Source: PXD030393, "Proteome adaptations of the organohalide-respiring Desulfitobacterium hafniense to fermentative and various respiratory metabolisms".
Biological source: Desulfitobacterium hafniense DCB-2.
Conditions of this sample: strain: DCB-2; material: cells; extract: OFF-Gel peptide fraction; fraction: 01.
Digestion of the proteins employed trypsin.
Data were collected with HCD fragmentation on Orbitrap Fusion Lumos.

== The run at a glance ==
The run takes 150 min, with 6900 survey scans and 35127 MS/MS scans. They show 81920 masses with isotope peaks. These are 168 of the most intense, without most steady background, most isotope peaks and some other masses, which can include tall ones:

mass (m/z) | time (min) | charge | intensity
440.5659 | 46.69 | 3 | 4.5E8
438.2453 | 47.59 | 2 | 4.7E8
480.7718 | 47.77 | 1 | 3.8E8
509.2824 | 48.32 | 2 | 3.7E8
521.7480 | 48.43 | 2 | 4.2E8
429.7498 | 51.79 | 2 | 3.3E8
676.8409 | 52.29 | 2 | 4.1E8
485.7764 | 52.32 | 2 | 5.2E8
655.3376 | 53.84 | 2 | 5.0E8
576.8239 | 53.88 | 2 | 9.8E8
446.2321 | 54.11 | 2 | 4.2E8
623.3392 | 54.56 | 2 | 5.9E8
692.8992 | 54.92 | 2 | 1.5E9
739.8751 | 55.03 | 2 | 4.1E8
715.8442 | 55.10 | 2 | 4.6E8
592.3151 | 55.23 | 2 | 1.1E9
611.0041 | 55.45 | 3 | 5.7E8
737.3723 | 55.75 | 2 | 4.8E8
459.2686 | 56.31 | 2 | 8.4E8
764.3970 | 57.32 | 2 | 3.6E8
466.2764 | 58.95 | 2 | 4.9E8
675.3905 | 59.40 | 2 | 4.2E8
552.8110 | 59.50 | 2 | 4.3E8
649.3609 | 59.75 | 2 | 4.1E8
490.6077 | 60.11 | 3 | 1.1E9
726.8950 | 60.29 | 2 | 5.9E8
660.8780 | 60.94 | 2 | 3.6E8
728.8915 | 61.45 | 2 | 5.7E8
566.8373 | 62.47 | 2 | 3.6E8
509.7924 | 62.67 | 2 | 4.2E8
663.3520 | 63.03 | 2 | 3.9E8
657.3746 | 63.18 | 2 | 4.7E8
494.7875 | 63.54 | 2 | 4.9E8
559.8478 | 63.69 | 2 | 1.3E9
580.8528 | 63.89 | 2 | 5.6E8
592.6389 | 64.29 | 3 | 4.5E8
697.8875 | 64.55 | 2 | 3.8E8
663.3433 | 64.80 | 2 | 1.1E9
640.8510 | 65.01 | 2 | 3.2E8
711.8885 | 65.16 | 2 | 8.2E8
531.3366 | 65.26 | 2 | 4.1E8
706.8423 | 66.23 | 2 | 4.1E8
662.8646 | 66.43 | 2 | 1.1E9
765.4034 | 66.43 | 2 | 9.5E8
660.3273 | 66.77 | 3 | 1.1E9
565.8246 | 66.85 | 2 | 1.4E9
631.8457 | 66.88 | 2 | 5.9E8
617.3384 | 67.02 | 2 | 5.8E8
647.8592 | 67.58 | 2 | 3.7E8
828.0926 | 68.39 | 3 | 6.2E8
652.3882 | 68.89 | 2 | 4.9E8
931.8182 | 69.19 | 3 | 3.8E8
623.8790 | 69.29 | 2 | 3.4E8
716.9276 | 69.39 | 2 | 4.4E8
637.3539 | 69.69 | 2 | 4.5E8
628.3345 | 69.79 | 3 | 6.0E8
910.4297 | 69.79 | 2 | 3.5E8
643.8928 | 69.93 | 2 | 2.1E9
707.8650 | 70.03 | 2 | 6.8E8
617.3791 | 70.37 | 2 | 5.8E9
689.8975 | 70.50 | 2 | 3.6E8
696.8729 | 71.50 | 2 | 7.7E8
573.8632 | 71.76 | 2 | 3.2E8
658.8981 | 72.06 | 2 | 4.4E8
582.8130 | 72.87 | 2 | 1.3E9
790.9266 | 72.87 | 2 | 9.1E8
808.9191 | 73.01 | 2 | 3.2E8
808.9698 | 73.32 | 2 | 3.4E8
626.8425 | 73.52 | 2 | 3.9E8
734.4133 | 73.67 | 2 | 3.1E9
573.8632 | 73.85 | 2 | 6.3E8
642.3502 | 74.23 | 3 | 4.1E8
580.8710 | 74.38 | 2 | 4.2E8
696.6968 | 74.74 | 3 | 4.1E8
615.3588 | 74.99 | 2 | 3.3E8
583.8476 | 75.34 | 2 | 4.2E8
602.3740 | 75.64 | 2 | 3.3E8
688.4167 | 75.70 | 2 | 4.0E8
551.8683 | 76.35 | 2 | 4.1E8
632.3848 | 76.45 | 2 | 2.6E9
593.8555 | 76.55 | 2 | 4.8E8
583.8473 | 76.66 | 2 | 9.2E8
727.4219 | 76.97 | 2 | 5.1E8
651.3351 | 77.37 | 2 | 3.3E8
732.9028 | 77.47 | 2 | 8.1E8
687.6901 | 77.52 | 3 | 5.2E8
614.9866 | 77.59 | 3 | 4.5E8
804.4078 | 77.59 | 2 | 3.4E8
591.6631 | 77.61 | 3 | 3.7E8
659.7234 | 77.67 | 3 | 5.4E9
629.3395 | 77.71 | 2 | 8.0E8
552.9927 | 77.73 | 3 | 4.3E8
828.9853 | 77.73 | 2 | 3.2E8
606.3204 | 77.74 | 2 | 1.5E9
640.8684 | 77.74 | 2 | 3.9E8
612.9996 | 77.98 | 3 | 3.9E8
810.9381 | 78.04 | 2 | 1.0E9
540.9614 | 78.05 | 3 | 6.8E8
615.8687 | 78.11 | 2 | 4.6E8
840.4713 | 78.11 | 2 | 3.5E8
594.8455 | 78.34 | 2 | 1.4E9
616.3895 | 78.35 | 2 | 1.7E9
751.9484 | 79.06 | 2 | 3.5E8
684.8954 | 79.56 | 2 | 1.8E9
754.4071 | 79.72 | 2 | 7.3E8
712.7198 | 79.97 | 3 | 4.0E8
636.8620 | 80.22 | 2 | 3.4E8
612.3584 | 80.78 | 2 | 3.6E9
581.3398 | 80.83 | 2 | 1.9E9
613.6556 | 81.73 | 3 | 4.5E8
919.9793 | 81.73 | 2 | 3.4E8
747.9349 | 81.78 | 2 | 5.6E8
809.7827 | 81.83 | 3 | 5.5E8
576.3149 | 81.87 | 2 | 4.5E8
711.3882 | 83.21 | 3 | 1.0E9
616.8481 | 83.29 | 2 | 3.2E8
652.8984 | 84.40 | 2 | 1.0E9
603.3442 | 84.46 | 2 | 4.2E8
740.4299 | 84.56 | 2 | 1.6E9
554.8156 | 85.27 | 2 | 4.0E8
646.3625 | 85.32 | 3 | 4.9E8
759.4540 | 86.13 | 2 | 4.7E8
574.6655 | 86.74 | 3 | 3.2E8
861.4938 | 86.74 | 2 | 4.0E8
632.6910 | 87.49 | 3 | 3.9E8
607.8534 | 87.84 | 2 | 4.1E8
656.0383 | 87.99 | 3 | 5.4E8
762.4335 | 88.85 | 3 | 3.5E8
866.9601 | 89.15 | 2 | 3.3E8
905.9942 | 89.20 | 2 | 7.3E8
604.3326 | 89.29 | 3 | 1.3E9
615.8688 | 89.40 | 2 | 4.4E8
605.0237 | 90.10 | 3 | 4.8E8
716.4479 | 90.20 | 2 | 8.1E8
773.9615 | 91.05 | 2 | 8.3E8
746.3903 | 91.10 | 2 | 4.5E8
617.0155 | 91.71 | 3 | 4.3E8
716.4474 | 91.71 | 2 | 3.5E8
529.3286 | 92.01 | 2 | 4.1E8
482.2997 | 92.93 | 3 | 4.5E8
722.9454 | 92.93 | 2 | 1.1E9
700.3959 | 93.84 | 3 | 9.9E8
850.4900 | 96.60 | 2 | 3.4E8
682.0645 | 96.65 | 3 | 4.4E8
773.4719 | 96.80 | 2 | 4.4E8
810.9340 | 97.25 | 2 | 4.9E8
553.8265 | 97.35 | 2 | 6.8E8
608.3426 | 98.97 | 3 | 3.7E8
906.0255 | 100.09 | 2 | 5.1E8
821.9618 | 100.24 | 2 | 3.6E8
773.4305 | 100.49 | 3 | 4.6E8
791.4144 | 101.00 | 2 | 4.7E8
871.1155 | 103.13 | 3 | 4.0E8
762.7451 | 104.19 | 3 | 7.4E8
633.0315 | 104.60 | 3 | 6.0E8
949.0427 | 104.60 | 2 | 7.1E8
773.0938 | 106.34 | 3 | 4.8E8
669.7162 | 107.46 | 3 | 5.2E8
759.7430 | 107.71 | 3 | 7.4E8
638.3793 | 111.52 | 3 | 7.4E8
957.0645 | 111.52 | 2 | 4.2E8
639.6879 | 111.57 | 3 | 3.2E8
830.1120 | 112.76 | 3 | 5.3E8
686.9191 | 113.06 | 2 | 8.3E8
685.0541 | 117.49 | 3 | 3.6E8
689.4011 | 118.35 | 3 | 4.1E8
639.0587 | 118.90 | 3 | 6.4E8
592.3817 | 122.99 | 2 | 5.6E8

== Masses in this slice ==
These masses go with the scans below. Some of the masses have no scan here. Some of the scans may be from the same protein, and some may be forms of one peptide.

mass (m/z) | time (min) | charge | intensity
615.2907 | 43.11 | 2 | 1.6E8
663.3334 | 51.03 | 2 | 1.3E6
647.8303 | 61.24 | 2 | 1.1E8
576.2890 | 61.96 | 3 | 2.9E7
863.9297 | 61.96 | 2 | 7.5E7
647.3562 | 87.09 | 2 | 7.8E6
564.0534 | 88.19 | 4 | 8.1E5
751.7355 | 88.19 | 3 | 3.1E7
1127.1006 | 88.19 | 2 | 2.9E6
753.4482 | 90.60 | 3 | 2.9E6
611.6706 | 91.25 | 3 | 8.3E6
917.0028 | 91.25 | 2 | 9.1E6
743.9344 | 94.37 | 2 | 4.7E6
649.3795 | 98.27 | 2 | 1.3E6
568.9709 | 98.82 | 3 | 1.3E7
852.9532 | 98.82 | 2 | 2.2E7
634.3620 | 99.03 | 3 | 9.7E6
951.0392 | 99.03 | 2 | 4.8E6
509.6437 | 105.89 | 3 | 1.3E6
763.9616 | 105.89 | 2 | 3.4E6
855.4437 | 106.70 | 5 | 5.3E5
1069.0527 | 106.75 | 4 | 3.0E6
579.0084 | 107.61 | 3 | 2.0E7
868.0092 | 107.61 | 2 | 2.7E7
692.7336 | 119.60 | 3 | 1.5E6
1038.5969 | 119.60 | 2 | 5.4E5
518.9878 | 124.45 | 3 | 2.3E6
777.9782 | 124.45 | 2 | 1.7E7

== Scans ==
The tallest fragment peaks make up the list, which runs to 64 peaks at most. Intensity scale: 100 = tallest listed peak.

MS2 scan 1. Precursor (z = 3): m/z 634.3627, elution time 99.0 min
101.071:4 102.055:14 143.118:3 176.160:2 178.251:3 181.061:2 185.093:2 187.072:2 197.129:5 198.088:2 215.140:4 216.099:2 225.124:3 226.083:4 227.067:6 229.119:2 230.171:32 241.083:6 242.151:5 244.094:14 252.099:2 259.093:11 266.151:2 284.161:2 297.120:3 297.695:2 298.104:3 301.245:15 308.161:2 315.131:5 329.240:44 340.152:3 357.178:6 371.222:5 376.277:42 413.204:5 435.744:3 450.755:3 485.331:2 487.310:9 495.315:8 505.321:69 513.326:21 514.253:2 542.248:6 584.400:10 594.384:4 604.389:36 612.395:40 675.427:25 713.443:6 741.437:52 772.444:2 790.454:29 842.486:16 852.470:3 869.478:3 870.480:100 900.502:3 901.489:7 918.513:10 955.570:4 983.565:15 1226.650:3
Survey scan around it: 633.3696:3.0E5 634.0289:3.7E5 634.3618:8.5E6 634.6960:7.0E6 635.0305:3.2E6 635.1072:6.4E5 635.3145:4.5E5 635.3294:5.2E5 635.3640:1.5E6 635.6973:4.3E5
Fragment assignments: [(376.277, "y1 +K[+229.1629]"), (505.321, "y2 +E"), (604.389, "y3 +V"), (675.427, "y4 +A"), (790.454, "y5 +D"), (918.513, "y6 +Q"), (329.240, "b1 +[+229.1629]-V"), (513.326, "b3 +PS"), (612.395, "b4 +V"), (741.437, "b5 +E"), (870.480, "b6 +E"), (983.565, "b7 +I"), (1226.650, "b9 +QD"), (487.310, "y2-18"), (772.444, "y5-18"), (900.502, "y6-18"), (901.489, "y6-17"), (450.755, "y6-18^2"), (495.315, "b3-18"), (594.384, "b4-18"), (852.470, "b6-18"), (301.245, "a1"), (485.331, "a3"), (584.400, "a4"), (713.443, "a5"), (842.486, "a6"), (955.570, "a7"), (185.093, "internal PS"), (187.072, "internal DA"), (216.099, "internal QD-28"), (229.119, "internal VE"), (241.083, "internal EE-18"), (242.151, "internal IQ"), (244.094, "internal QD"), (259.093, "internal EE"), (266.151, "internal PSV-18"), (284.161, "internal PSV"), (315.131, "internal QDA"), (357.178, "internal IQD"), (413.204, "internal PSVE"), (542.248, "internal PSVEE"), (101.071, "imm. Q"), (102.055, "imm. E"), (230.171, "intact tag")]
Likeliest peptide: [+229.1629]-VPSVEEIQDAVEK[+229.1629]
Probability: 99%

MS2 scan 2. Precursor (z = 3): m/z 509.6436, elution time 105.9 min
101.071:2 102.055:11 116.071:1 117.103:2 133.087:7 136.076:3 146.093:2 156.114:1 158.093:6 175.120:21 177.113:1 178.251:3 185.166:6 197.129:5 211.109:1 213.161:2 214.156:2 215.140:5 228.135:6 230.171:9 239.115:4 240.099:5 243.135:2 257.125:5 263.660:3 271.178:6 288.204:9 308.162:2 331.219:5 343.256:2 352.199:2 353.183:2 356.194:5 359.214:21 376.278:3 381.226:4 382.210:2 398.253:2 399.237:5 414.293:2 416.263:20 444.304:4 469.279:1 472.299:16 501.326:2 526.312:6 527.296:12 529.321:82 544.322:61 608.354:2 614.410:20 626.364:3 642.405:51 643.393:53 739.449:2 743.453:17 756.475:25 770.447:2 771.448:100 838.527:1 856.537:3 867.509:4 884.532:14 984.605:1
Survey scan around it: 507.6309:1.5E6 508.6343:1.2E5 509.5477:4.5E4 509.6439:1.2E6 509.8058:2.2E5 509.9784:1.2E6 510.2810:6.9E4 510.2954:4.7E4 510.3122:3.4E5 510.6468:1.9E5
Fragment assignments: [(175.120, "y1 +R"), (288.204, "y2 +L"), (416.263, "y3 +Q"), (544.322, "y4 +Q"), (643.393, "y5 +V"), (756.475, "y6 +I"), (359.214, "b1 +[+229.1629]-E"), (472.299, "b2 +L"), (529.321, "b3 +G"), (642.405, "b4 +L"), (771.448, "b5 +E"), (884.532, "b6 +I"), (158.093, "y1-17"), (271.178, "y2-17"), (398.253, "y3-18"), (399.237, "y3-17"), (526.312, "y4-18"), (527.296, "y4-17"), (626.364, "y5-17"), (739.449, "y6-17"), (867.509, "y7-18"), (331.219, "a1"), (444.304, "a2"), (501.326, "a3"), (614.410, "a4"), (743.453, "a5"), (856.537, "a6"), (185.166, "internal IV-28"), (213.161, "internal IV"), (215.140, "internal LE-28"), (228.135, "internal VQ"), (243.135, "internal LE"), (257.125, "internal QQ"), (356.194, "internal VQQ"), (469.279, "internal IVQQ"), (101.071, "imm. Q"), (102.055, "imm. E"), (230.171, "intact tag")]
Likeliest peptide: [+229.1629]-ELGLEIVQQLR
Probability: 99%

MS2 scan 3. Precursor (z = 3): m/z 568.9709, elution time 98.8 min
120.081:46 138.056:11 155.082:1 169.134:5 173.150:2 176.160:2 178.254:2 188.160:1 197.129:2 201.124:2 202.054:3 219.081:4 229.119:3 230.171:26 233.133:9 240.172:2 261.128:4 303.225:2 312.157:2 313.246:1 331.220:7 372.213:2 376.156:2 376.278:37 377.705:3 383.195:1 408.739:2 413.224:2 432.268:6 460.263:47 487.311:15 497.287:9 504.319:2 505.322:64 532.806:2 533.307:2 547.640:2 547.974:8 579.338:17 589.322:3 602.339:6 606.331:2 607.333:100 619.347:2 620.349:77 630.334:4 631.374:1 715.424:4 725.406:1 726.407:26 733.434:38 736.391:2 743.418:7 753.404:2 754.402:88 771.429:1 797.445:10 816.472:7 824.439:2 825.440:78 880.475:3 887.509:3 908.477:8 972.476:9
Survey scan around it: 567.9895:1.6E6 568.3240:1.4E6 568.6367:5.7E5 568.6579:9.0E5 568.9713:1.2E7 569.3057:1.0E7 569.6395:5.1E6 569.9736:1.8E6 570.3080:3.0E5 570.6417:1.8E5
Fragment assignments: [(376.278, "y1 +K[+229.1629]"), (505.322, "y2 +E"), (620.349, "y3 +D"), (733.434, "y4 +L"), (880.475, "y5 +M[+15.9949]"), (331.220, "b1 +[+229.1629]-T"), (460.263, "b2 +E"), (607.333, "b3 +F"), (754.402, "b4 +F"), (825.440, "b5 +A"), (972.476, "b6 +M[+15.9949]"), (487.311, "y2-18"), (602.339, "y3-18"), (715.424, "y4-18"), (816.472, "y5-64"), (887.509, "y6-64"), (589.322, "b3-18"), (736.391, "b4-18"), (908.477, "b6-64"), (303.225, "a1"), (432.268, "a2"), (579.338, "a3"), (726.407, "a4"), (797.445, "a5"), (547.640, "prec-64^3"), (201.124, "internal LD-28"), (219.081, "internal AM[+15.9949]"), (229.119, "internal LD"), (233.133, "internal M[+15.9949]L-28"), (261.128, "internal M[+15.9949]L"), (376.156, "internal M[+15.9949]LD"), (120.081, "imm. F"), (230.171, "intact tag")]
Likeliest peptide: [+229.1629]-TEFFAM[+15.9949]LDEK[+229.1629]
Probability: 99%

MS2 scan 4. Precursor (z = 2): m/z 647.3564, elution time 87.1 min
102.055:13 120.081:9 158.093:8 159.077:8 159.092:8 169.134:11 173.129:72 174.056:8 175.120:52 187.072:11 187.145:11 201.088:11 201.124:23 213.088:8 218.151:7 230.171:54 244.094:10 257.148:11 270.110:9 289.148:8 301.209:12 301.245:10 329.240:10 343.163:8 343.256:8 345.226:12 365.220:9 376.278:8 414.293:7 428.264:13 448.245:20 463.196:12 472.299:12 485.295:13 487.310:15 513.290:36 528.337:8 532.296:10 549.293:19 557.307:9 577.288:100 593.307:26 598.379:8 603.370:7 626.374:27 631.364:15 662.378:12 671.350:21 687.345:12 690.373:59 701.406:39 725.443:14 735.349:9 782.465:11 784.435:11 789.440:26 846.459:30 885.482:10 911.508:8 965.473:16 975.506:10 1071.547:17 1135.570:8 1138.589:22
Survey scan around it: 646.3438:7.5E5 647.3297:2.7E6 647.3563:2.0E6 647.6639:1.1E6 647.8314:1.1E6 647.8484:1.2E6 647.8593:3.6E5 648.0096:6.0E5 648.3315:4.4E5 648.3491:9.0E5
Fragment assignments: [(175.120, "y1 +R"), (593.307, "y4 +IW[+3.9949]D"), (965.473, "y8"), (329.240, "b1 +[+229.1629]-V"), (487.310, "b3 +SA"), (701.406, "b5 +VD"), (158.093, "y1-17"), (463.196, "y3-17"), (301.245, "a1"), (159.092, "imm. W"), (230.171, "intact tag")]
Likeliest peptide: [+229.1629]-VSAVDIW[+3.9949]DR
Probability: 90%

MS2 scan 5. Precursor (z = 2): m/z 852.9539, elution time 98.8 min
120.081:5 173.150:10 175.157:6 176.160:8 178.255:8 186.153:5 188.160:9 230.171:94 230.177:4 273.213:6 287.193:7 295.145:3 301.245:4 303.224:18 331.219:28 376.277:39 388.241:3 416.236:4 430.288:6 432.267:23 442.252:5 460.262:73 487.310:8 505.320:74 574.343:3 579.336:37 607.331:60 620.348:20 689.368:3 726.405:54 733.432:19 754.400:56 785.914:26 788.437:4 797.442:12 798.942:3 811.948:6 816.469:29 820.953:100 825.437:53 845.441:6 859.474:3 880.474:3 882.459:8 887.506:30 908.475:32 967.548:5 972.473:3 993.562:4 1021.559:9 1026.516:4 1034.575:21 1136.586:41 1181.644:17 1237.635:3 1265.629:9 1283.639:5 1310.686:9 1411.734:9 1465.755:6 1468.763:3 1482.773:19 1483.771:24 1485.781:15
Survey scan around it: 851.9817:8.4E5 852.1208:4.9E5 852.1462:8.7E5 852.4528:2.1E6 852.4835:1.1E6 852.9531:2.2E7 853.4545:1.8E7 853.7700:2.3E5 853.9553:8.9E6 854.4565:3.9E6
Same neutral mass as scan 3, in a different charge state and at about the same time. Shared peaks include that scan's b4, b5, b6, y1, y2, y3, y4 and y5.
Fragment assignments: [(376.277, "y1 +K[+229.1629]"), (505.320, "y2 +E"), (620.348, "y3 +D"), (733.432, "y4 +L"), (880.474, "y5 +M[+15.9949]"), (331.219, "b1 +[+229.1629]-T"), (460.262, "b2 +E"), (607.331, "b3 +F"), (754.400, "b4 +F"), (825.437, "b5 +A"), (972.473, "b6 +M[+15.9949]"), (487.310, "y2-18"), (816.469, "y5-64"), (887.506, "y6-64"), (1034.575, "y7-64"), (1181.644, "y8-64"), (1310.686, "y9-64"), (442.252, "b2-18"), (908.475, "b6-64"), (1021.559, "b7-64"), (1136.586, "b8-64"), (1265.629, "b9-64"), (303.224, "a1"), (432.267, "a2"), (579.336, "a3"), (726.405, "a4"), (797.442, "a5"), (820.953, "prec-64^2"), (295.145, "internal FF"), (120.081, "imm. F"), (230.171, "intact tag")]
Likeliest peptide: [+229.1629]-TEFFAM[+15.9949]LDEK[+229.1629]
Probability: 99%

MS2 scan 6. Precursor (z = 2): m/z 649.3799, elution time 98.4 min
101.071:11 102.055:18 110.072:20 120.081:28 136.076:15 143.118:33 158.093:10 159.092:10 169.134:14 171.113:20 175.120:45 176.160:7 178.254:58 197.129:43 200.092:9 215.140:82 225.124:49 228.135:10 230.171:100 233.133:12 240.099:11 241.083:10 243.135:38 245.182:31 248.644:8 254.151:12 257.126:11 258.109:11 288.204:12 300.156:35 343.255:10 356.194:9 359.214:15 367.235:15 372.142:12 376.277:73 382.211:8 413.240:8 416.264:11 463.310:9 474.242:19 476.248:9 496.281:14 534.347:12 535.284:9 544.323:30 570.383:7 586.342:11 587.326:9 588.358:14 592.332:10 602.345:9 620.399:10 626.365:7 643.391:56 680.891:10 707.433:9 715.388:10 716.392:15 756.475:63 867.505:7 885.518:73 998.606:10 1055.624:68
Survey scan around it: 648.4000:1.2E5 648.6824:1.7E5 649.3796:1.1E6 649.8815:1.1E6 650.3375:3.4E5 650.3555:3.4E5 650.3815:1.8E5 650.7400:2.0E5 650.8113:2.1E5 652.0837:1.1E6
Compared with scan 2, the neutral mass is about 229.16 Da lighter. Recurring here: that scan's y1, y2, y3, y4, y5 and y6. Shifted by that mass: that scan's b2 to 243.135, b3 to 300.156, b4 to 413.240.
Fragment assignments: [(175.120, "y1 +R"), (288.204, "y2 +L"), (416.264, "y3 +Q"), (544.323, "y4 +Q"), (643.391, "y5 +V"), (756.475, "y6 +I"), (885.518, "y7 +E"), (998.606, "y8 +L"), (1055.624, "y9 +G"), (243.135, "b2 +EL"), (300.156, "b3 +G"), (413.240, "b4 +L"), (158.093, "y1-17"), (626.365, "y5-17"), (867.505, "y7-18"), (225.124, "b2-18"), (102.055, "a1"), (215.140, "a2"), (143.118, "internal LG-28"), (171.113, "internal LG"), (228.135, "internal VQ"), (257.126, "internal QQ"), (356.194, "internal VQQ"), (101.071, "imm. Q")]
Likeliest peptide: ELGLEIVQQLR
Probability: 99%

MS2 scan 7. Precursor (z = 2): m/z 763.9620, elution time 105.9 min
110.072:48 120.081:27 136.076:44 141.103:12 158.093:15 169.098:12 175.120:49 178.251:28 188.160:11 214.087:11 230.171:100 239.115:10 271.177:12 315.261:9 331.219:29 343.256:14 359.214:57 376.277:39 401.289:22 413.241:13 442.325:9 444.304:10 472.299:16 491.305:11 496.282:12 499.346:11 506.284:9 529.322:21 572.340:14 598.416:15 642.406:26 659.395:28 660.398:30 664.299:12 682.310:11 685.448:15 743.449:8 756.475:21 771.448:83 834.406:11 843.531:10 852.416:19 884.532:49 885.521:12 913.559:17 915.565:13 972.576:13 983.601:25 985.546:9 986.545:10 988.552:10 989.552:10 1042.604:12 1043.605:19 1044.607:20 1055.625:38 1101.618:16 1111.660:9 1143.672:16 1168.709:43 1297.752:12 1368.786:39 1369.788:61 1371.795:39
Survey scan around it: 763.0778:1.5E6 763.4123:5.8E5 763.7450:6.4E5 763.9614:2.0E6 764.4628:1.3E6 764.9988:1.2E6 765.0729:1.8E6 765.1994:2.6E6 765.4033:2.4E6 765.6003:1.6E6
The same neutral mass as scan 2, at another charge and at about the same time. Shared peaks include scan 2's b1, b2, b3, b4, b5, b6, y1 and y6.
Fragment assignments: [(175.120, "y1 +R"), (756.475, "y6"), (885.521, "y7 +E"), (1055.625, "y9 +GL"), (1168.709, "y10 +L"), (359.214, "b1 +[+229.1629]-E"), (472.299, "b2 +L"), (529.322, "b3 +G"), (642.406, "b4 +L"), (771.448, "b5 +E"), (884.532, "b6 +I"), (983.601, "b7 +V"), (1111.660, "b8 +Q"), (158.093, "y1-17"), (271.177, "y2-17"), (331.219, "a1"), (444.304, "a2"), (743.449, "a5"), (413.241, "internal LGLE"), (230.171, "intact tag")]
Likeliest peptide: [+229.1629]-ELGLEIVQQLR
Probability: 99%

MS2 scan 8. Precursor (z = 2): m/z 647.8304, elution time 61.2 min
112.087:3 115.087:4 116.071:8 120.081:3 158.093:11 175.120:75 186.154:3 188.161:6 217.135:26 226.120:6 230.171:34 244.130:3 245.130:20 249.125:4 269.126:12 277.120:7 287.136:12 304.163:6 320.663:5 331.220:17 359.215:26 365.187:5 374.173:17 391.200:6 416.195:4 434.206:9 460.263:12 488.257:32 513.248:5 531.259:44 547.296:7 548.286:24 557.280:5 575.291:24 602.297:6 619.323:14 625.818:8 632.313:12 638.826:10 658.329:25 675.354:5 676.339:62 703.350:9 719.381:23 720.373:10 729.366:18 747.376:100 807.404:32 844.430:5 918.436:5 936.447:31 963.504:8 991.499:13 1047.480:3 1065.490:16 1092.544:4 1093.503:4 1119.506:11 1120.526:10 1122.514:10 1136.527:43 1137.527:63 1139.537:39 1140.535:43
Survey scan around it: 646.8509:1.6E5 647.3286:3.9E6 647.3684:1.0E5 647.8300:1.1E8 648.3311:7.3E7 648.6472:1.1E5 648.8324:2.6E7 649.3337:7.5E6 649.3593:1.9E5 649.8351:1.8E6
Fragment assignments: [(175.120, "y1 +R"), (304.163, "y2 +E"), (548.286, "y4 +PF"), (619.323, "y5 +A"), (720.373, "y6 +T"), (807.404, "y7 +S"), (936.447, "y8 +E"), (359.215, "b1 +[+229.1629]-E"), (488.257, "b2 +E"), (575.291, "b3 +S"), (676.339, "b4 +T"), (747.376, "b5 +A"), (844.430, "b6 +P"), (991.499, "b7 +F"), (158.093, "y1-17"), (287.136, "y2-17"), (434.206, "y3-17"), (531.259, "y4-17"), (602.297, "y5-17"), (703.350, "y6-17"), (918.436, "y8-18"), (557.280, "b3-18"), (658.329, "b4-18"), (729.366, "b5-18"), (331.220, "a1"), (460.263, "a2"), (547.296, "a3"), (719.381, "a5"), (963.504, "a7"), (638.826, "prec-18^2"), (217.135, "internal PF-28"), (245.130, "internal PF"), (249.125, "internal FE-28"), (277.120, "internal FE"), (374.173, "internal PFE"), (112.087, "imm. R-17"), (120.081, "imm. F"), (230.171, "intact tag")]
Likeliest peptide: [+229.1629]-EESTAPFER
Probability: 99%

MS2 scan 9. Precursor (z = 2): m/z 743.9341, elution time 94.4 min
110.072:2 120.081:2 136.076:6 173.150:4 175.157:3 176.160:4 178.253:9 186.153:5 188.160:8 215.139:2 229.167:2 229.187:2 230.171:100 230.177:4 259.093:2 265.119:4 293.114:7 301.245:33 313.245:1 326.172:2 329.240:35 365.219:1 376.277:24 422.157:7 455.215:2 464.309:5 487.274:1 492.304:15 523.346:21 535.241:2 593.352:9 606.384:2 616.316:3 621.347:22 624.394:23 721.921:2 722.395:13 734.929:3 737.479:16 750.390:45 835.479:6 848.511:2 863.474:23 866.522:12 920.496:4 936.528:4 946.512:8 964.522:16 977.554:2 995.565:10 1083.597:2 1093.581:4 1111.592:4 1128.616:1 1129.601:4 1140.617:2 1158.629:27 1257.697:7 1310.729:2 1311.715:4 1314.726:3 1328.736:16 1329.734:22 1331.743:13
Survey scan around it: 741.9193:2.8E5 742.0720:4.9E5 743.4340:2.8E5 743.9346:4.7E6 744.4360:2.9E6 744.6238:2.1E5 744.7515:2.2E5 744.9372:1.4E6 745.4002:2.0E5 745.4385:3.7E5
Fragment assignments: [(376.277, "y1 +K[+229.1629]"), (523.346, "y2 +F"), (624.394, "y3 +T"), (737.479, "y4 +L"), (866.522, "y5 +E"), (995.565, "y6 +E"), (1158.629, "y7 +Y"), (329.240, "b1 +[+229.1629]-V"), (492.304, "b2 +Y"), (621.347, "b3 +E"), (750.390, "b4 +E"), (863.474, "b5 +L"), (964.522, "b6 +T"), (1111.592, "b7 +F"), (606.384, "y3-18"), (848.511, "y5-18"), (977.554, "y6-18"), (1140.617, "y7-18"), (946.512, "b6-18"), (1093.581, "b7-18"), (301.245, "a1"), (464.309, "a2"), (593.352, "a3"), (722.395, "a4"), (835.479, "a5"), (936.528, "a6"), (1083.597, "a7"), (734.929, "prec-18^2"), (215.139, "internal LT"), (259.093, "internal EE"), (265.119, "internal YE-28"), (293.114, "internal YE"), (422.157, "internal YEE"), (535.241, "internal YEEL"), (120.081, "imm. F"), (136.076, "imm. Y"), (230.171, "intact tag")]
Likeliest peptide: [+229.1629]-VYEELTFK[+229.1629]
Probability: 99%

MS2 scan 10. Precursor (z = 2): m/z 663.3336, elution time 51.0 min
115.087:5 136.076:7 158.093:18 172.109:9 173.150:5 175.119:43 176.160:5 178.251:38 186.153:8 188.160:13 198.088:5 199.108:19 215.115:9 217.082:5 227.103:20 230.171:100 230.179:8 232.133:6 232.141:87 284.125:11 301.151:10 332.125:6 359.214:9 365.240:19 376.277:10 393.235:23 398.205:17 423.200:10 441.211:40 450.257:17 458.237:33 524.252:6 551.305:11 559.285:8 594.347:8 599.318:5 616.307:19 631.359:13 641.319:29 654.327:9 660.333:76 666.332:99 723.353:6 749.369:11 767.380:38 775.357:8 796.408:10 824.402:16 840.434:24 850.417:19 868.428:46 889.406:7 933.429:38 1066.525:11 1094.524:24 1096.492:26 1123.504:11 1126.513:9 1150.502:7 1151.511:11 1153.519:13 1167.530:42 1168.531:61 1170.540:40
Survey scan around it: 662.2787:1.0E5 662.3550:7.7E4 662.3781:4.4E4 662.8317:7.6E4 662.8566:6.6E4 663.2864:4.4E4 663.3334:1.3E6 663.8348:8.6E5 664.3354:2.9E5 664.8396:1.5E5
Fragment assignments: [(175.119, "y1 +R"), (232.141, "y2 +G"), (458.237, "y4 +PE"), (559.285, "y5 +T"), (660.333, "y6 +T"), (775.357, "y7 +D"), (933.429, "y9 +GT"), (393.235, "b1 +[+229.1629]-Y"), (450.257, "b2 +G"), (551.305, "b3 +T"), (666.332, "b4 +D"), (767.380, "b5 +T"), (868.428, "b6 +T"), (1094.524, "b8 +PE"), (158.093, "y1-17"), (215.115, "y2-17"), (441.211, "y4-17"), (749.369, "b5-18"), (850.417, "b6-18"), (365.240, "a1"), (840.434, "a6"), (1066.525, "a8"), (654.327, "prec-18^2"), (199.108, "internal TP"), (217.082, "internal TD"), (227.103, "internal PE"), (284.125, "internal PEG"), (136.076, "imm. Y"), (230.171, "intact tag")]
Likeliest peptide: [+229.1629]-YGTDTTPEGR
Probability: 99%

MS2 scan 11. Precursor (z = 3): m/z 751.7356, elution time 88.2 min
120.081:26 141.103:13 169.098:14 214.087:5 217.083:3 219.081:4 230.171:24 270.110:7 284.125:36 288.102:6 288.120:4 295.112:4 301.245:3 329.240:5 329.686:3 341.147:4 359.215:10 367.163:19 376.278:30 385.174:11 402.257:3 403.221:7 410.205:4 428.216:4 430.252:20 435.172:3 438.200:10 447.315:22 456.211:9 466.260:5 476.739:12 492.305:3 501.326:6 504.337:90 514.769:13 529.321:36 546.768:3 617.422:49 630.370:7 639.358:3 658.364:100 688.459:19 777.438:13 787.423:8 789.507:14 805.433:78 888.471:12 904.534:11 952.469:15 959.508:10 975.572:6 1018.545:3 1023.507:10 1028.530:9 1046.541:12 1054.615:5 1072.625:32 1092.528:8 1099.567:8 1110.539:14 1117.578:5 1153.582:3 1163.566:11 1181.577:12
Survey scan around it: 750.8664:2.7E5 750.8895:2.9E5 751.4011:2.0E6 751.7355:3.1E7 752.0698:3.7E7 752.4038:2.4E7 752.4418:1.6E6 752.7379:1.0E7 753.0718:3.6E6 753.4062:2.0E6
Fragment assignments: [(376.278, "y1 +K[+229.1629]"), (447.315, "y2 +A"), (504.337, "y3 +G"), (617.422, "y4 +L"), (688.459, "y5 +A"), (789.507, "y6 +T"), (904.534, "y7 +D"), (975.572, "y8 +A"), (1072.625, "y9 +P"), (359.215, "b1 +[+229.1629]-E"), (430.252, "b2 +A"), (529.321, "b3 +V"), (658.364, "b4 +E"), (805.433, "b5 +F"), (952.469, "b6 +M[+15.9949]"), (1023.507, "b7 +A"), (1110.539, "b8 +S"), (1181.577, "b9 +A"), (1054.615, "y9-18"), (787.423, "b5-18"), (888.471, "b6-64"), (959.508, "b7-64"), (1046.541, "b8-64"), (1092.528, "b8-18"), (1117.578, "b9-64"), (1163.566, "b9-18"), (402.257, "a2"), (501.326, "a3"), (630.370, "a4"), (777.438, "a5"), (1153.582, "a9"), (141.103, "internal AP-28"), (169.098, "internal AP"), (217.083, "internal DT"), (219.081, "internal M[+15.9949]A"), (270.110, "internal ADT-18"), (284.125, "internal PAD"), (288.120, "internal ADT"), (295.112, "internal FM[+15.9949]"), (385.174, "internal PADT"), (456.211, "internal PADTA"), (120.081, "imm. F"), (230.171, "intact tag")]
Likeliest peptide: [+229.1629]-EAVEFM[+15.9949]ASAPADTALGAK[+229.1629]
Probability: 99%

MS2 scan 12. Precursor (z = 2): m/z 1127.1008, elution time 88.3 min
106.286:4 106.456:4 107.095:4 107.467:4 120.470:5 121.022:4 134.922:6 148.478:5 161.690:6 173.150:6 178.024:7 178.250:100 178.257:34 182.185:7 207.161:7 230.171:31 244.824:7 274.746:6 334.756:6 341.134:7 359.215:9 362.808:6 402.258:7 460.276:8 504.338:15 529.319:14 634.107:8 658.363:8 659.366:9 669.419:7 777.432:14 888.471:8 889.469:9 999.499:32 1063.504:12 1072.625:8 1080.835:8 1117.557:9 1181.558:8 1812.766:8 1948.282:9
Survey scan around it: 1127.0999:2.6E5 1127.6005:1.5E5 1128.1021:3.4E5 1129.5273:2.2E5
Same neutral mass as scan 11, at another charge and at about the same time. The peaks in common include that scan's b1, b3, b4, y3 and y9.
Fragment assignments: [(504.338, "y3 +GAK[+229.1629]"), (1072.625, "y9"), (359.215, "b1 +[+229.1629]-E"), (529.319, "b3 +AV"), (658.363, "b4 +E"), (888.471, "b6-64"), (402.258, "a2"), (230.171, "intact tag")]
Likeliest peptide: [+229.1629]-EAVEFM[+15.9949]ASAPADTALGAK[+229.1629]
Probability: 90%

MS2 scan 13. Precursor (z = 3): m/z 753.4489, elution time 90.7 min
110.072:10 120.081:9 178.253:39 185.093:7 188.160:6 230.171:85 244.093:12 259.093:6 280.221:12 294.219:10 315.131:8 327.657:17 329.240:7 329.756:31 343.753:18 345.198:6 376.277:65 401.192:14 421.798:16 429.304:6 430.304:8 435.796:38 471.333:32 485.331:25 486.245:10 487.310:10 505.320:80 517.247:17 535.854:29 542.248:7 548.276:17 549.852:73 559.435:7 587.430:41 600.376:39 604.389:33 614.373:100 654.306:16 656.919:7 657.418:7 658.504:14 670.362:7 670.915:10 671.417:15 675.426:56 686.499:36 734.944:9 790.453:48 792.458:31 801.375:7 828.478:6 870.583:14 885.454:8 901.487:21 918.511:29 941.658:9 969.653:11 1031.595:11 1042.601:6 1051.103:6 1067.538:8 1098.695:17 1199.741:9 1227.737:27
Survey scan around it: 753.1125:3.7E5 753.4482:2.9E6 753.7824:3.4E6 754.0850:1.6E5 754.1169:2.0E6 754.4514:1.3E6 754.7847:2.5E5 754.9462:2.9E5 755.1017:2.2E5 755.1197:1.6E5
Compared with scan 1, the neutral mass is about 357.26 Da heavier. Shared peaks include that scan's y1, y2, y3, y4, y5 and y6. Shifted by that mass: that scan's b1 to 686.499 (b2 here), b3 to 870.583 (b4 here), b4 to 969.653 (b5 here), b5 to 1098.695 (b6 here), b6 to 1227.737 (b7 here).
Fragment assignments: [(376.277, "y1 +K[+229.1629]"), (505.320, "y2 +E"), (604.389, "y3 +V"), (675.426, "y4 +A"), (790.453, "y5 +D"), (918.511, "y6 +Q"), (1031.595, "y7 +I"), (587.430, "b1 +[+229.1629]-K[+229.1629]"), (294.219, "b1^2"), (686.499, "b2 +V"), (343.753, "b2^2"), (870.583, "b4 +PS"), (435.796, "b4^2"), (969.653, "b5 +V"), (485.331, "b5^2"), (1098.695, "b6 +E"), (549.852, "b6^2"), (1227.737, "b7 +E"), (614.373, "b7^2"), (670.915, "b8^2 +I"), (734.944, "b9^2 +Q"), (792.458, "b10^2 +D"), (487.310, "y2-18"), (657.418, "y4-18"), (901.487, "y6-17"), (559.435, "a1"), (658.504, "a2"), (941.658, "a5"), (1199.741, "a7"), (185.093, "internal PS"), (244.093, "internal QD"), (259.093, "internal EE"), (315.131, "internal QDA"), (542.248, "internal PSVEE"), (230.171, "intact tag"), (671.417, "b8^2 M+1")]
Likeliest peptide: [+229.1629]-K[+229.1629]VPSVEEIQDAVEK[+229.1629]
Probability: 99%

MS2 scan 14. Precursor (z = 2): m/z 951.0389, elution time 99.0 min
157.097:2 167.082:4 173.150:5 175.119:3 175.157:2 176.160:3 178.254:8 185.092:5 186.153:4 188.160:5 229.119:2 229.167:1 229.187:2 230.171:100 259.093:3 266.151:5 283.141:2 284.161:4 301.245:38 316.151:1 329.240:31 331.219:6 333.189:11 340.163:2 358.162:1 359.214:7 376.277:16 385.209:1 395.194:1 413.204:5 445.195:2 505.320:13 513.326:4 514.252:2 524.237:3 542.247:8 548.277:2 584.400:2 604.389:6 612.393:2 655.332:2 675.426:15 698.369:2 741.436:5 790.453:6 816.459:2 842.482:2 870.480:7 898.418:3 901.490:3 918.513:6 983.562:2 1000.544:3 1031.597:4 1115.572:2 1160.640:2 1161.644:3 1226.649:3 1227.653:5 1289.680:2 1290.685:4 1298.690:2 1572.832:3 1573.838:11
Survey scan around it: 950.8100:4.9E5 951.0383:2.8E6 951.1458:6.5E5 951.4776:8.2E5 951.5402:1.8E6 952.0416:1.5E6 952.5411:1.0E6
Same neutral mass as scan 1, at another charge and at about the same time. Recurring here: scan 1's b7, b9, y1, y2, y3, y4, y5 and y6.
Fragment assignments: [(376.277, "y1 +K[+229.1629]"), (505.320, "y2 +E"), (604.389, "y3 +V"), (675.426, "y4 +A"), (790.453, "y5 +D"), (918.513, "y6 +Q"), (1031.597, "y7 +I"), (1160.640, "y8 +E"), (1289.680, "y9 +E"), (1572.832, "y12 +PSV"), (329.240, "b1 +[+229.1629]-V"), (513.326, "b3 +PS"), (612.393, "b4 +V"), (741.436, "b5 +E"), (870.480, "b6 +E"), (983.562, "b7 +I"), (1226.649, "b9 +QD"), (901.490, "y6-17"), (301.245, "a1"), (584.400, "a4"), (842.482, "a6"), (266.151, "internal PSV-18"), (284.161, "internal PSV"), (316.151, "internal SVE"), (358.162, "internal VEE"), (413.204, "internal PSVE"), (445.195, "internal SVEE"), (542.247, "internal PSVEE"), (655.332, "internal PSVEEI"), (230.171, "intact tag"), (1161.644, "y8 M+1")]
Likeliest peptide: [+229.1629]-VPSVEEIQDAVEK[+229.1629]
Probability: 99%

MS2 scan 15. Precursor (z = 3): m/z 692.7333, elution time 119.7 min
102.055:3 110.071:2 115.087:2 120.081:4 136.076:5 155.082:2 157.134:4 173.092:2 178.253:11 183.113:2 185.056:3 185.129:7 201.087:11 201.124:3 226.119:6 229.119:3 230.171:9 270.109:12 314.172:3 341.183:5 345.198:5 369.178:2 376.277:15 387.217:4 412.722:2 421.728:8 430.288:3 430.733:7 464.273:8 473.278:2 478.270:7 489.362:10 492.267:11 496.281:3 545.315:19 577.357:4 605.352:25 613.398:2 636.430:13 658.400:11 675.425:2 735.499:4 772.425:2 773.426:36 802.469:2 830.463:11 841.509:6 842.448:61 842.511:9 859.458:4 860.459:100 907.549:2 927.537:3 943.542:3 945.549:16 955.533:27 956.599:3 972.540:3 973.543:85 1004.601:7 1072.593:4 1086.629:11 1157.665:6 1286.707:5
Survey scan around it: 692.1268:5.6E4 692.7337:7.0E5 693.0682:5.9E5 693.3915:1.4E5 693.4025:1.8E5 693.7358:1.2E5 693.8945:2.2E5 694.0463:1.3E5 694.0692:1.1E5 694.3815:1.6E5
Fragment assignments: [(376.277, "y1 +K[+229.1629]"), (489.362, "y2 +I"), (636.430, "y3 +F"), (735.499, "y4 +V"), (907.549, "y6 +GD"), (1004.601, "y7 +P"), (345.198, "b1 +[+229.1629]-D"), (492.267, "b2 +F"), (605.352, "b3 +L"), (830.463, "b5 +PQ"), (943.542, "b6 +L"), (1072.593, "b7 +E"), (464.273, "a2"), (577.357, "a3"), (802.469, "a5"), (102.055, "imm. E"), (120.081, "imm. F"), (230.171, "intact tag")]
Likeliest peptide: [+229.1629]-DFLPQLEPGDVFIK[+229.1629]
Probability: 99%

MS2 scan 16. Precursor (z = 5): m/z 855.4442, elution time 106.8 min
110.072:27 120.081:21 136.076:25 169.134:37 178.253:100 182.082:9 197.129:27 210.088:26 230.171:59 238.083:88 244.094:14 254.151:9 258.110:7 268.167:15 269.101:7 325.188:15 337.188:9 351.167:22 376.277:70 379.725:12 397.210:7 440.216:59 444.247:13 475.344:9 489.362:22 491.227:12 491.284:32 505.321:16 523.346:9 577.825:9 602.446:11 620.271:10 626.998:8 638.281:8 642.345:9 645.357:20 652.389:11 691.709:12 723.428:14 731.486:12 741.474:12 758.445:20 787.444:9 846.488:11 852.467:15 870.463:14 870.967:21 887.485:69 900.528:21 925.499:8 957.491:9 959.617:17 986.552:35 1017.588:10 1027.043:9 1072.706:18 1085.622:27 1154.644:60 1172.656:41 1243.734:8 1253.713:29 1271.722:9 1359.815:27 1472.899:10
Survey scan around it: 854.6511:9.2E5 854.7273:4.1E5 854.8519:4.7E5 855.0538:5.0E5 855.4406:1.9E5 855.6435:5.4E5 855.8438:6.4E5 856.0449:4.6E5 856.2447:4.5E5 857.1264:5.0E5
Fragment assignments: [(376.277, "y1 +K[+229.1629]"), (505.321, "y2 +E"), (652.389, "y3 +F"), (723.428, "y4 +A"), (852.467, "y5 +E"), (1017.588, "b7"), (1154.644, "b8 +H"), (577.825, "b8^2"), (642.345, "b9^2 +E"), (870.463, "b14^2"), (110.072, "imm. H"), (120.081, "imm. F"), (136.076, "imm. Y"), (230.171, "intact tag"), (870.967, "b14^2 M+1")]
Likeliest peptide: [+229.1629]-ITIEAPYHELTNAGHITYVEVDGDPTQNLEAFEK[+229.1629]
Probability: 90%

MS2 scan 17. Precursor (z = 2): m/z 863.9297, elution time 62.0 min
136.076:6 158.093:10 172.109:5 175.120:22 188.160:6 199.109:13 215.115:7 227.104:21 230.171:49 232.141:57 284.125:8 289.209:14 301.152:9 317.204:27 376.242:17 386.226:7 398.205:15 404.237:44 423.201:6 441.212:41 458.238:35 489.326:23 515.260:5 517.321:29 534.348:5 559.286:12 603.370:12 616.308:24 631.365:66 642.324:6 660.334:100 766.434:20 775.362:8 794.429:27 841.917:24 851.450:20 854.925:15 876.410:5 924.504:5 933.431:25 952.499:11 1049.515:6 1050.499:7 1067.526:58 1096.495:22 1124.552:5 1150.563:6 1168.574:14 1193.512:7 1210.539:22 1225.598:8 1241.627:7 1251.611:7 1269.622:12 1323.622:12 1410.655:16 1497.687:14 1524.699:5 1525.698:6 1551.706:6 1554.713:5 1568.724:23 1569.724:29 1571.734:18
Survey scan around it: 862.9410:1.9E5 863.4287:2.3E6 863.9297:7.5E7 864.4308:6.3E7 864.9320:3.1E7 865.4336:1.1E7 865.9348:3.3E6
Relative to scan 10, this peptide measures about 401.19 Da heavier. Shared peaks include scan 10's y1, y2, y4, y5, y6, y7 and y9. Shifted by that mass: scan 10's b1 to 794.429 (b5 here), b2 to 851.450 (b6 here), b3 to 952.499 (b7 here), b4 to 1067.526 (b8 here), b5 to 1168.574 (b9 here).
Fragment assignments: [(175.120, "y1 +R"), (232.141, "y2 +G"), (458.238, "y4 +PE"), (559.286, "y5 +T"), (660.334, "y6 +T"), (775.362, "y7 +D"), (876.410, "y8 +T"), (933.431, "y9 +G"), (1096.495, "y10 +Y"), (1210.539, "y11 +N"), (1323.622, "y12 +L"), (1410.655, "y13 +S"), (317.204, "b1 +[+229.1629]-S"), (404.237, "b2 +S"), (517.321, "b3 +L"), (631.365, "b4 +N"), (794.429, "b5 +Y"), (851.450, "b6 +G"), (952.499, "b7 +T"), (1067.526, "b8 +D"), (1168.574, "b9 +T"), (1269.622, "b10 +T"), (158.093, "y1-17"), (215.115, "y2-17"), (441.212, "y4-17"), (642.324, "y6-18"), (1193.512, "y11-17"), (386.226, "b2-18"), (1049.515, "b8-18"), (1050.499, "b8-17"), (1150.563, "b9-18"), (1251.611, "b10-18"), (289.209, "a1"), (376.242, "a2"), (489.326, "a3"), (603.370, "a4"), (766.434, "a5"), (924.504, "a7"), (1241.627, "a10"), (854.925, "prec-18^2"), (199.109, "internal TP"), (227.104, "internal PE"), (284.125, "internal PEG"), (136.076, "imm. Y"), (230.171, "intact tag")]
Likeliest peptide: [+229.1629]-SSLNYGTDTTPEGR
Probability: 99%

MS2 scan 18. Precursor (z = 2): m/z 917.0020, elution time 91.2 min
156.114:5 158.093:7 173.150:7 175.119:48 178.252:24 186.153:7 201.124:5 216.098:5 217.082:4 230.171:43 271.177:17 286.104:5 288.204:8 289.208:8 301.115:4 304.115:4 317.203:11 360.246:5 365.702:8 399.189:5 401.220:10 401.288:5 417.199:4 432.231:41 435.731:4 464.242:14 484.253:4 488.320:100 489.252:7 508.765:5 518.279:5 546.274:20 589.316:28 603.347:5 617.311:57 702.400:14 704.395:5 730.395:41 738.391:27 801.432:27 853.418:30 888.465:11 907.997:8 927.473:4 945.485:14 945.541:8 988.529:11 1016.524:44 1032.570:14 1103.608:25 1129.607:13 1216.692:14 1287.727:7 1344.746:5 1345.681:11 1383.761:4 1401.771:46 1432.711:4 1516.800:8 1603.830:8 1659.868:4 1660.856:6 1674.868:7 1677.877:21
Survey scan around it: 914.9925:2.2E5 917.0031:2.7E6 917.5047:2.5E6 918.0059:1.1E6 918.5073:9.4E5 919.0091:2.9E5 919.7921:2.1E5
Fragment assignments: [(175.119, "y1 +R"), (288.204, "y2 +I"), (401.288, "y3 +L"), (488.320, "y4 +S"), (603.347, "y5 +D"), (704.395, "y6 +T"), (945.541, "y9 +GAI"), (1032.570, "y10 +S"), (1103.608, "y11 +A"), (1216.692, "y12 +I"), (1287.727, "y13 +A"), (1344.746, "y14 +G"), (1401.771, "y15 +G"), (1516.800, "y16 +D"), (317.203, "b1 +[+229.1629]-S"), (432.231, "b2 +D"), (489.252, "b3 +G"), (546.274, "b4 +G"), (617.311, "b5 +A"), (730.395, "b6 +I"), (801.432, "b7 +A"), (888.465, "b8 +S"), (945.485, "b9 +G"), (1016.524, "b10 +A"), (1129.607, "b11 +I"), (1345.681, "b13 +TD"), (1432.711, "b14 +S"), (158.093, "y1-17"), (271.177, "y2-17"), (1383.761, "y15-18"), (927.473, "b9-18"), (289.208, "a1"), (518.279, "a4"), (589.316, "a5"), (702.400, "a6"), (988.529, "a10"), (907.997, "prec-18^2"), (201.124, "internal SL"), (216.098, "internal ASG"), (217.082, "internal TD"), (286.104, "internal TDS-18"), (301.115, "internal DGGA"), (304.115, "internal TDS"), (417.199, "internal ITDS"), (230.171, "intact tag")]
Likeliest peptide: [+229.1629]-SDGGAIASGAITDSLIR
Probability: 99%

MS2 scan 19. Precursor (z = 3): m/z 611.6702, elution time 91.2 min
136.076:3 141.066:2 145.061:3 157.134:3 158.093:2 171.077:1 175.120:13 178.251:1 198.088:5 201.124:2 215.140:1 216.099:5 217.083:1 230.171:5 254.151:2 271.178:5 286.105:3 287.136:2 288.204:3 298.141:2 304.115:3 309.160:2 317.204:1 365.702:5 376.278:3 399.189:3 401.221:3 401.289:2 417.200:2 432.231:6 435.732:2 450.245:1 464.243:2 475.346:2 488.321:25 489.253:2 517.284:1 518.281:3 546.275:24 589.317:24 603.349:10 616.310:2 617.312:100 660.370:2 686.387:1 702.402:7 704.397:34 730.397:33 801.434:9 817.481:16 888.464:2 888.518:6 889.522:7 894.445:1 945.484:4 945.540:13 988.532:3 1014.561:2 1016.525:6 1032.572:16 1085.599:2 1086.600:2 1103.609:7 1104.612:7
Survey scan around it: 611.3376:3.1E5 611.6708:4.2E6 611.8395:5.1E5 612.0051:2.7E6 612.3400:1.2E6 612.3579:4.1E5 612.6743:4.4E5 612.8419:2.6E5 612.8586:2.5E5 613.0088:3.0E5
The same neutral mass as scan 18, in a different charge state and at about the same time. The peaks in common include scan 18's y2, y3, y4, y5, y6, y9, y10 and y11.
Fragment assignments: [(175.120, "y1 +R"), (288.204, "y2 +I"), (401.289, "y3 +L"), (488.321, "y4 +S"), (603.349, "y5 +D"), (704.397, "y6 +T"), (817.481, "y7 +I"), (888.518, "y8 +A"), (945.540, "y9 +G"), (1032.572, "y10 +S"), (1103.609, "y11 +A"), (317.204, "b1 +[+229.1629]-S"), (432.231, "b2 +D"), (489.253, "b3 +G"), (546.275, "b4 +G"), (617.312, "b5 +A"), (730.397, "b6 +I"), (801.434, "b7 +A"), (888.464, "b8 +S"), (945.484, "b9 +G"), (1016.525, "b10 +A"), (158.093, "y1-17"), (271.178, "y2-17"), (686.387, "y6-18"), (1014.561, "y10-18"), (1085.599, "y11-18"), (518.281, "a4"), (589.317, "a5"), (702.402, "a6"), (988.532, "a10"), (145.061, "internal SG"), (198.088, "internal ASG-18"), (201.124, "internal SL"), (215.140, "internal IT"), (216.099, "internal ASG"), (217.083, "internal TD"), (286.105, "internal TDS-18"), (287.136, "internal ASGA"), (304.115, "internal TDS"), (417.200, "internal ITDS"), (230.171, "intact tag"), (889.522, "y8 M+1"), (1086.600, "y11-18 M+1"), (1104.612, "y11 M+1")]
Likeliest peptide: [+229.1629]-SDGGAIASGAITDSLIR
Probability: 99%

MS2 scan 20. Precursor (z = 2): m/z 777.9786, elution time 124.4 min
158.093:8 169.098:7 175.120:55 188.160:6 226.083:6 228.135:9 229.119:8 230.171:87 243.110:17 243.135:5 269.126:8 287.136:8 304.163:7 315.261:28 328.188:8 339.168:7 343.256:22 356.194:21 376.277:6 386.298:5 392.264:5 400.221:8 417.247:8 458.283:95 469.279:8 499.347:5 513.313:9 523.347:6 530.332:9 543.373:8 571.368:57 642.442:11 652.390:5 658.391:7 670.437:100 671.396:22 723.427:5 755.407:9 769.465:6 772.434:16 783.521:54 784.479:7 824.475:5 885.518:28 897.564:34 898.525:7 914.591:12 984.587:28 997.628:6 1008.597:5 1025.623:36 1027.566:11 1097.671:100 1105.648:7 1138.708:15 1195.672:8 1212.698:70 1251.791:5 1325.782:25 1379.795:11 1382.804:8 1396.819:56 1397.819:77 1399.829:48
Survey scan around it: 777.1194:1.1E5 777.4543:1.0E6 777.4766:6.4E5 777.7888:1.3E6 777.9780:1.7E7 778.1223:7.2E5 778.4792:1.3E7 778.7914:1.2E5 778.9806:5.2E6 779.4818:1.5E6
Fragment assignments: [(175.120, "y1 +R"), (304.163, "y2 +E"), (417.247, "y3 +L"), (530.332, "y4 +L"), (658.391, "y5 +Q"), (772.434, "y6 +N"), (885.518, "y7 +I"), (984.587, "y8 +V"), (1097.671, "y9 +L"), (1212.698, "y10 +D"), (343.256, "b1 +[+229.1629]-I"), (458.283, "b2 +D"), (571.368, "b3 +L"), (670.437, "b4 +V"), (783.521, "b5 +I"), (897.564, "b6 +N"), (1025.623, "b7 +Q"), (1138.708, "b8 +L"), (1251.791, "b9 +L"), (158.093, "y1-17"), (287.136, "y2-17"), (400.221, "y3-17"), (755.407, "y6-17"), (1195.672, "y10-17"), (1008.597, "b7-17"), (315.261, "a1"), (543.373, "a3"), (642.442, "a4"), (997.628, "a7"), (769.465, "prec-17^2"), (228.135, "internal IN"), (229.119, "internal DL"), (243.110, "internal NQ"), (243.135, "internal LE"), (328.188, "internal DLV"), (356.194, "internal INQ"), (469.279, "internal INQL"), (230.171, "intact tag")]
Likeliest peptide: [+229.1629]-IDLVINQLLER
Probability: 99%

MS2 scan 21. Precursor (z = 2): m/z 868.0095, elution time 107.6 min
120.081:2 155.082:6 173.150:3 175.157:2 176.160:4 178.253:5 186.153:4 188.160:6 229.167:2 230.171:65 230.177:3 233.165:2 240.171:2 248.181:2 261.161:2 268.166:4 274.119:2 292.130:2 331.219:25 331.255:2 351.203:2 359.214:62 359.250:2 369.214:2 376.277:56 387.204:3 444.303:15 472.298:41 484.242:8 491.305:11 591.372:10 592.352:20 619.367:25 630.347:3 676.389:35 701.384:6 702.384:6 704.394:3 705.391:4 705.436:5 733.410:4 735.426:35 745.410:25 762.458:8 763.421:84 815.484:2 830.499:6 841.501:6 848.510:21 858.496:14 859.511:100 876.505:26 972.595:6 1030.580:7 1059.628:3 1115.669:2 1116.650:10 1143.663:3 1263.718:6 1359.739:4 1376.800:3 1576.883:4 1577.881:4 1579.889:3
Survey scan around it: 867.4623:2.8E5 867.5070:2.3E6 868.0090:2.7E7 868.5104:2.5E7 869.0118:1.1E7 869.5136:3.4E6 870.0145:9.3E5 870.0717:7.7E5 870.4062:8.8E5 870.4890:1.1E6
Fragment assignments: [(376.277, "y1 +K[+229.1629]"), (491.305, "y2 +D"), (592.352, "y3 +T"), (705.436, "y4 +I"), (762.458, "y5 +G"), (859.511, "y6 +P"), (972.595, "y7 +I"), (1059.628, "y8 +S"), (1116.650, "y9 +G"), (1263.718, "y10 +F"), (1376.800, "y11 +L"), (359.214, "b1 +[+229.1629]-E"), (472.298, "b2 +L"), (619.367, "b3 +F"), (676.389, "b4 +G"), (763.421, "b5 +S"), (876.505, "b6 +I"), (1030.580, "b8 +PG"), (1143.663, "b9 +I"), (1359.739, "b11 +TD"), (359.250, "y1-17"), (841.501, "y6-18"), (745.410, "b5-18"), (858.496, "b6-18"), (331.219, "a1"), (444.303, "a2"), (591.372, "a3"), (735.426, "a5"), (848.510, "a6"), (1115.669, "a9"), (155.082, "internal PG"), (233.165, "internal LF-28"), (261.161, "internal LF"), (268.166, "internal IPG"), (274.119, "internal FGS-18"), (292.130, "internal FGS"), (369.214, "internal PGIT"), (484.242, "internal PGITD"), (120.081, "imm. F"), (230.171, "intact tag")]
Likeliest peptide: [+229.1629]-ELFGSIPGITDK[+229.1629]
Probability: 99%

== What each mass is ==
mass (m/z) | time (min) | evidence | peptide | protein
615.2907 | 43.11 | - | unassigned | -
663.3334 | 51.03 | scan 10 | [+229.1629]-YGTDTTPEGR | Anaerobic ribonucleoside-triphosphate reductase (B8G1P5)
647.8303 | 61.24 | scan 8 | [+229.1629]-EESTAPFER | Anaerobic ribonucleoside-triphosphate reductase (B8G1P5)
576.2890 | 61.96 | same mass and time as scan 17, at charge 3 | [+229.1629]-SSLNYGTDTTPEGR | Anaerobic ribonucleoside-triphosphate reductase (B8G1P5)
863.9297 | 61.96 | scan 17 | [+229.1629]-SSLNYGTDTTPEGR | Anaerobic ribonucleoside-triphosphate reductase (B8G1P5)
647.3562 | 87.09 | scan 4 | [+229.1629]-VSAVDIW[+3.9949]DR | Uncharacterized protein (B8G0P6)
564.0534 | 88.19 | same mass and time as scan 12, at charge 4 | [+229.1629]-EAVEFM[+15.9949]ASAPADTALGAK[+229.1629] | Uncharacterized protein (B8FXC8)
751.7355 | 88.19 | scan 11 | [+229.1629]-EAVEFM[+15.9949]ASAPADTALGAK[+229.1629] | Uncharacterized protein (B8FXC8)
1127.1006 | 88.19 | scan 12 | [+229.1629]-EAVEFM[+15.9949]ASAPADTALGAK[+229.1629] | Uncharacterized protein (B8FXC8)
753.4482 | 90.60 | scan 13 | [+229.1629]-K[+229.1629]VPSVEEIQDAVEK[+229.1629] | Anaerobic ribonucleoside-triphosphate reductase (B8G1P5)
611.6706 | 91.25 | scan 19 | [+229.1629]-SDGGAIASGAITDSLIR | Uncharacterized protein (B8G0P6)
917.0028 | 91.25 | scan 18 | [+229.1629]-SDGGAIASGAITDSLIR | Uncharacterized protein (B8G0P6)
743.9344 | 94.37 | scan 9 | [+229.1629]-VYEELTFK[+229.1629] | Anaerobic ribonucleoside-triphosphate reductase (B8G1P5)
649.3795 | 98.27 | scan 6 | ELGLEIVQQLR | Anaerobic ribonucleoside-triphosphate reductase (B8G1P5)
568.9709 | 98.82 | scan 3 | [+229.1629]-TEFFAM[+15.9949]LDEK[+229.1629] | Anaerobic ribonucleoside-triphosphate reductase (B8G1P5)
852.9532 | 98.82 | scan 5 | [+229.1629]-TEFFAM[+15.9949]LDEK[+229.1629] | Anaerobic ribonucleoside-triphosphate reductase (B8G1P5)
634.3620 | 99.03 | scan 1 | [+229.1629]-VPSVEEIQDAVEK[+229.1629] | Anaerobic ribonucleoside-triphosphate reductase (B8G1P5)
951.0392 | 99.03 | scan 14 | [+229.1629]-VPSVEEIQDAVEK[+229.1629] | Anaerobic ribonucleoside-triphosphate reductase (B8G1P5)
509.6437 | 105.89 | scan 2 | [+229.1629]-ELGLEIVQQLR | Anaerobic ribonucleoside-triphosphate reductase (B8G1P5)
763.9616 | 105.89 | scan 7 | [+229.1629]-ELGLEIVQQLR | Anaerobic ribonucleoside-triphosphate reductase (B8G1P5)
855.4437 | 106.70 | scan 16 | [+229.1629]-ITIEAPYHELTNAGHITYVEVDGDPTQNLEAFEK[+229.1629] | Anaerobic ribonucleoside-triphosphate reductase (B8G1P5)
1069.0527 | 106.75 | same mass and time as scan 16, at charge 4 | [+229.1629]-ITIEAPYHELTNAGHITYVEVDGDPTQNLEAFEK[+229.1629] | Anaerobic ribonucleoside-triphosphate reductase (B8G1P5)
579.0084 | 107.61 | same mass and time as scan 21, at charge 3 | [+229.1629]-ELFGSIPGITDK[+229.1629] | Anaerobic ribonucleoside-triphosphate reductase (B8G1P5)
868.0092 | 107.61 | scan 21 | [+229.1629]-ELFGSIPGITDK[+229.1629] | Anaerobic ribonucleoside-triphosphate reductase (B8G1P5)
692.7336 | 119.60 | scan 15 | [+229.1629]-DFLPQLEPGDVFIK[+229.1629] | Uncharacterized protein (B8FXC8)
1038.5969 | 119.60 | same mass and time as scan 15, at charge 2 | [+229.1629]-DFLPQLEPGDVFIK[+229.1629] | Uncharacterized protein (B8FXC8)
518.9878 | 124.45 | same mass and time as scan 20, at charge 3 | [+229.1629]-IDLVINQLLER | Anaerobic ribonucleoside-triphosphate reductase (B8G1P5)
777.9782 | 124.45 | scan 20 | [+229.1629]-IDLVINQLLER | Anaerobic ribonucleoside-triphosphate reductase (B8G1P5)

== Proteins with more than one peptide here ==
- Scans 1, 2, 3, 5, 6, 7, 8, 9, 10, 13, 14, 16, 17, 20 and 21: 11 peptides of Anaerobic ribonucleoside-triphosphate reductase (Dhaf_0351, B8G1P5). These scans cover residues 57-70, 104-111, 359-372, 499-519, 588-598, 632-643, 664-697 and 738-746 of its 789 residues.
- Scans 4, 18 and 19: 2 peptides of Uncharacterized protein (Dhaf_0247, B8G0P6). These scans cover residues 304-320 and 381-389 of its 489 residues.
- Scans 11, 12 and 15: 2 peptides of Uncharacterized protein (Dhaf_2823, B8FXC8). These scans cover residues 99-112 and 164-181 of its 250 residues.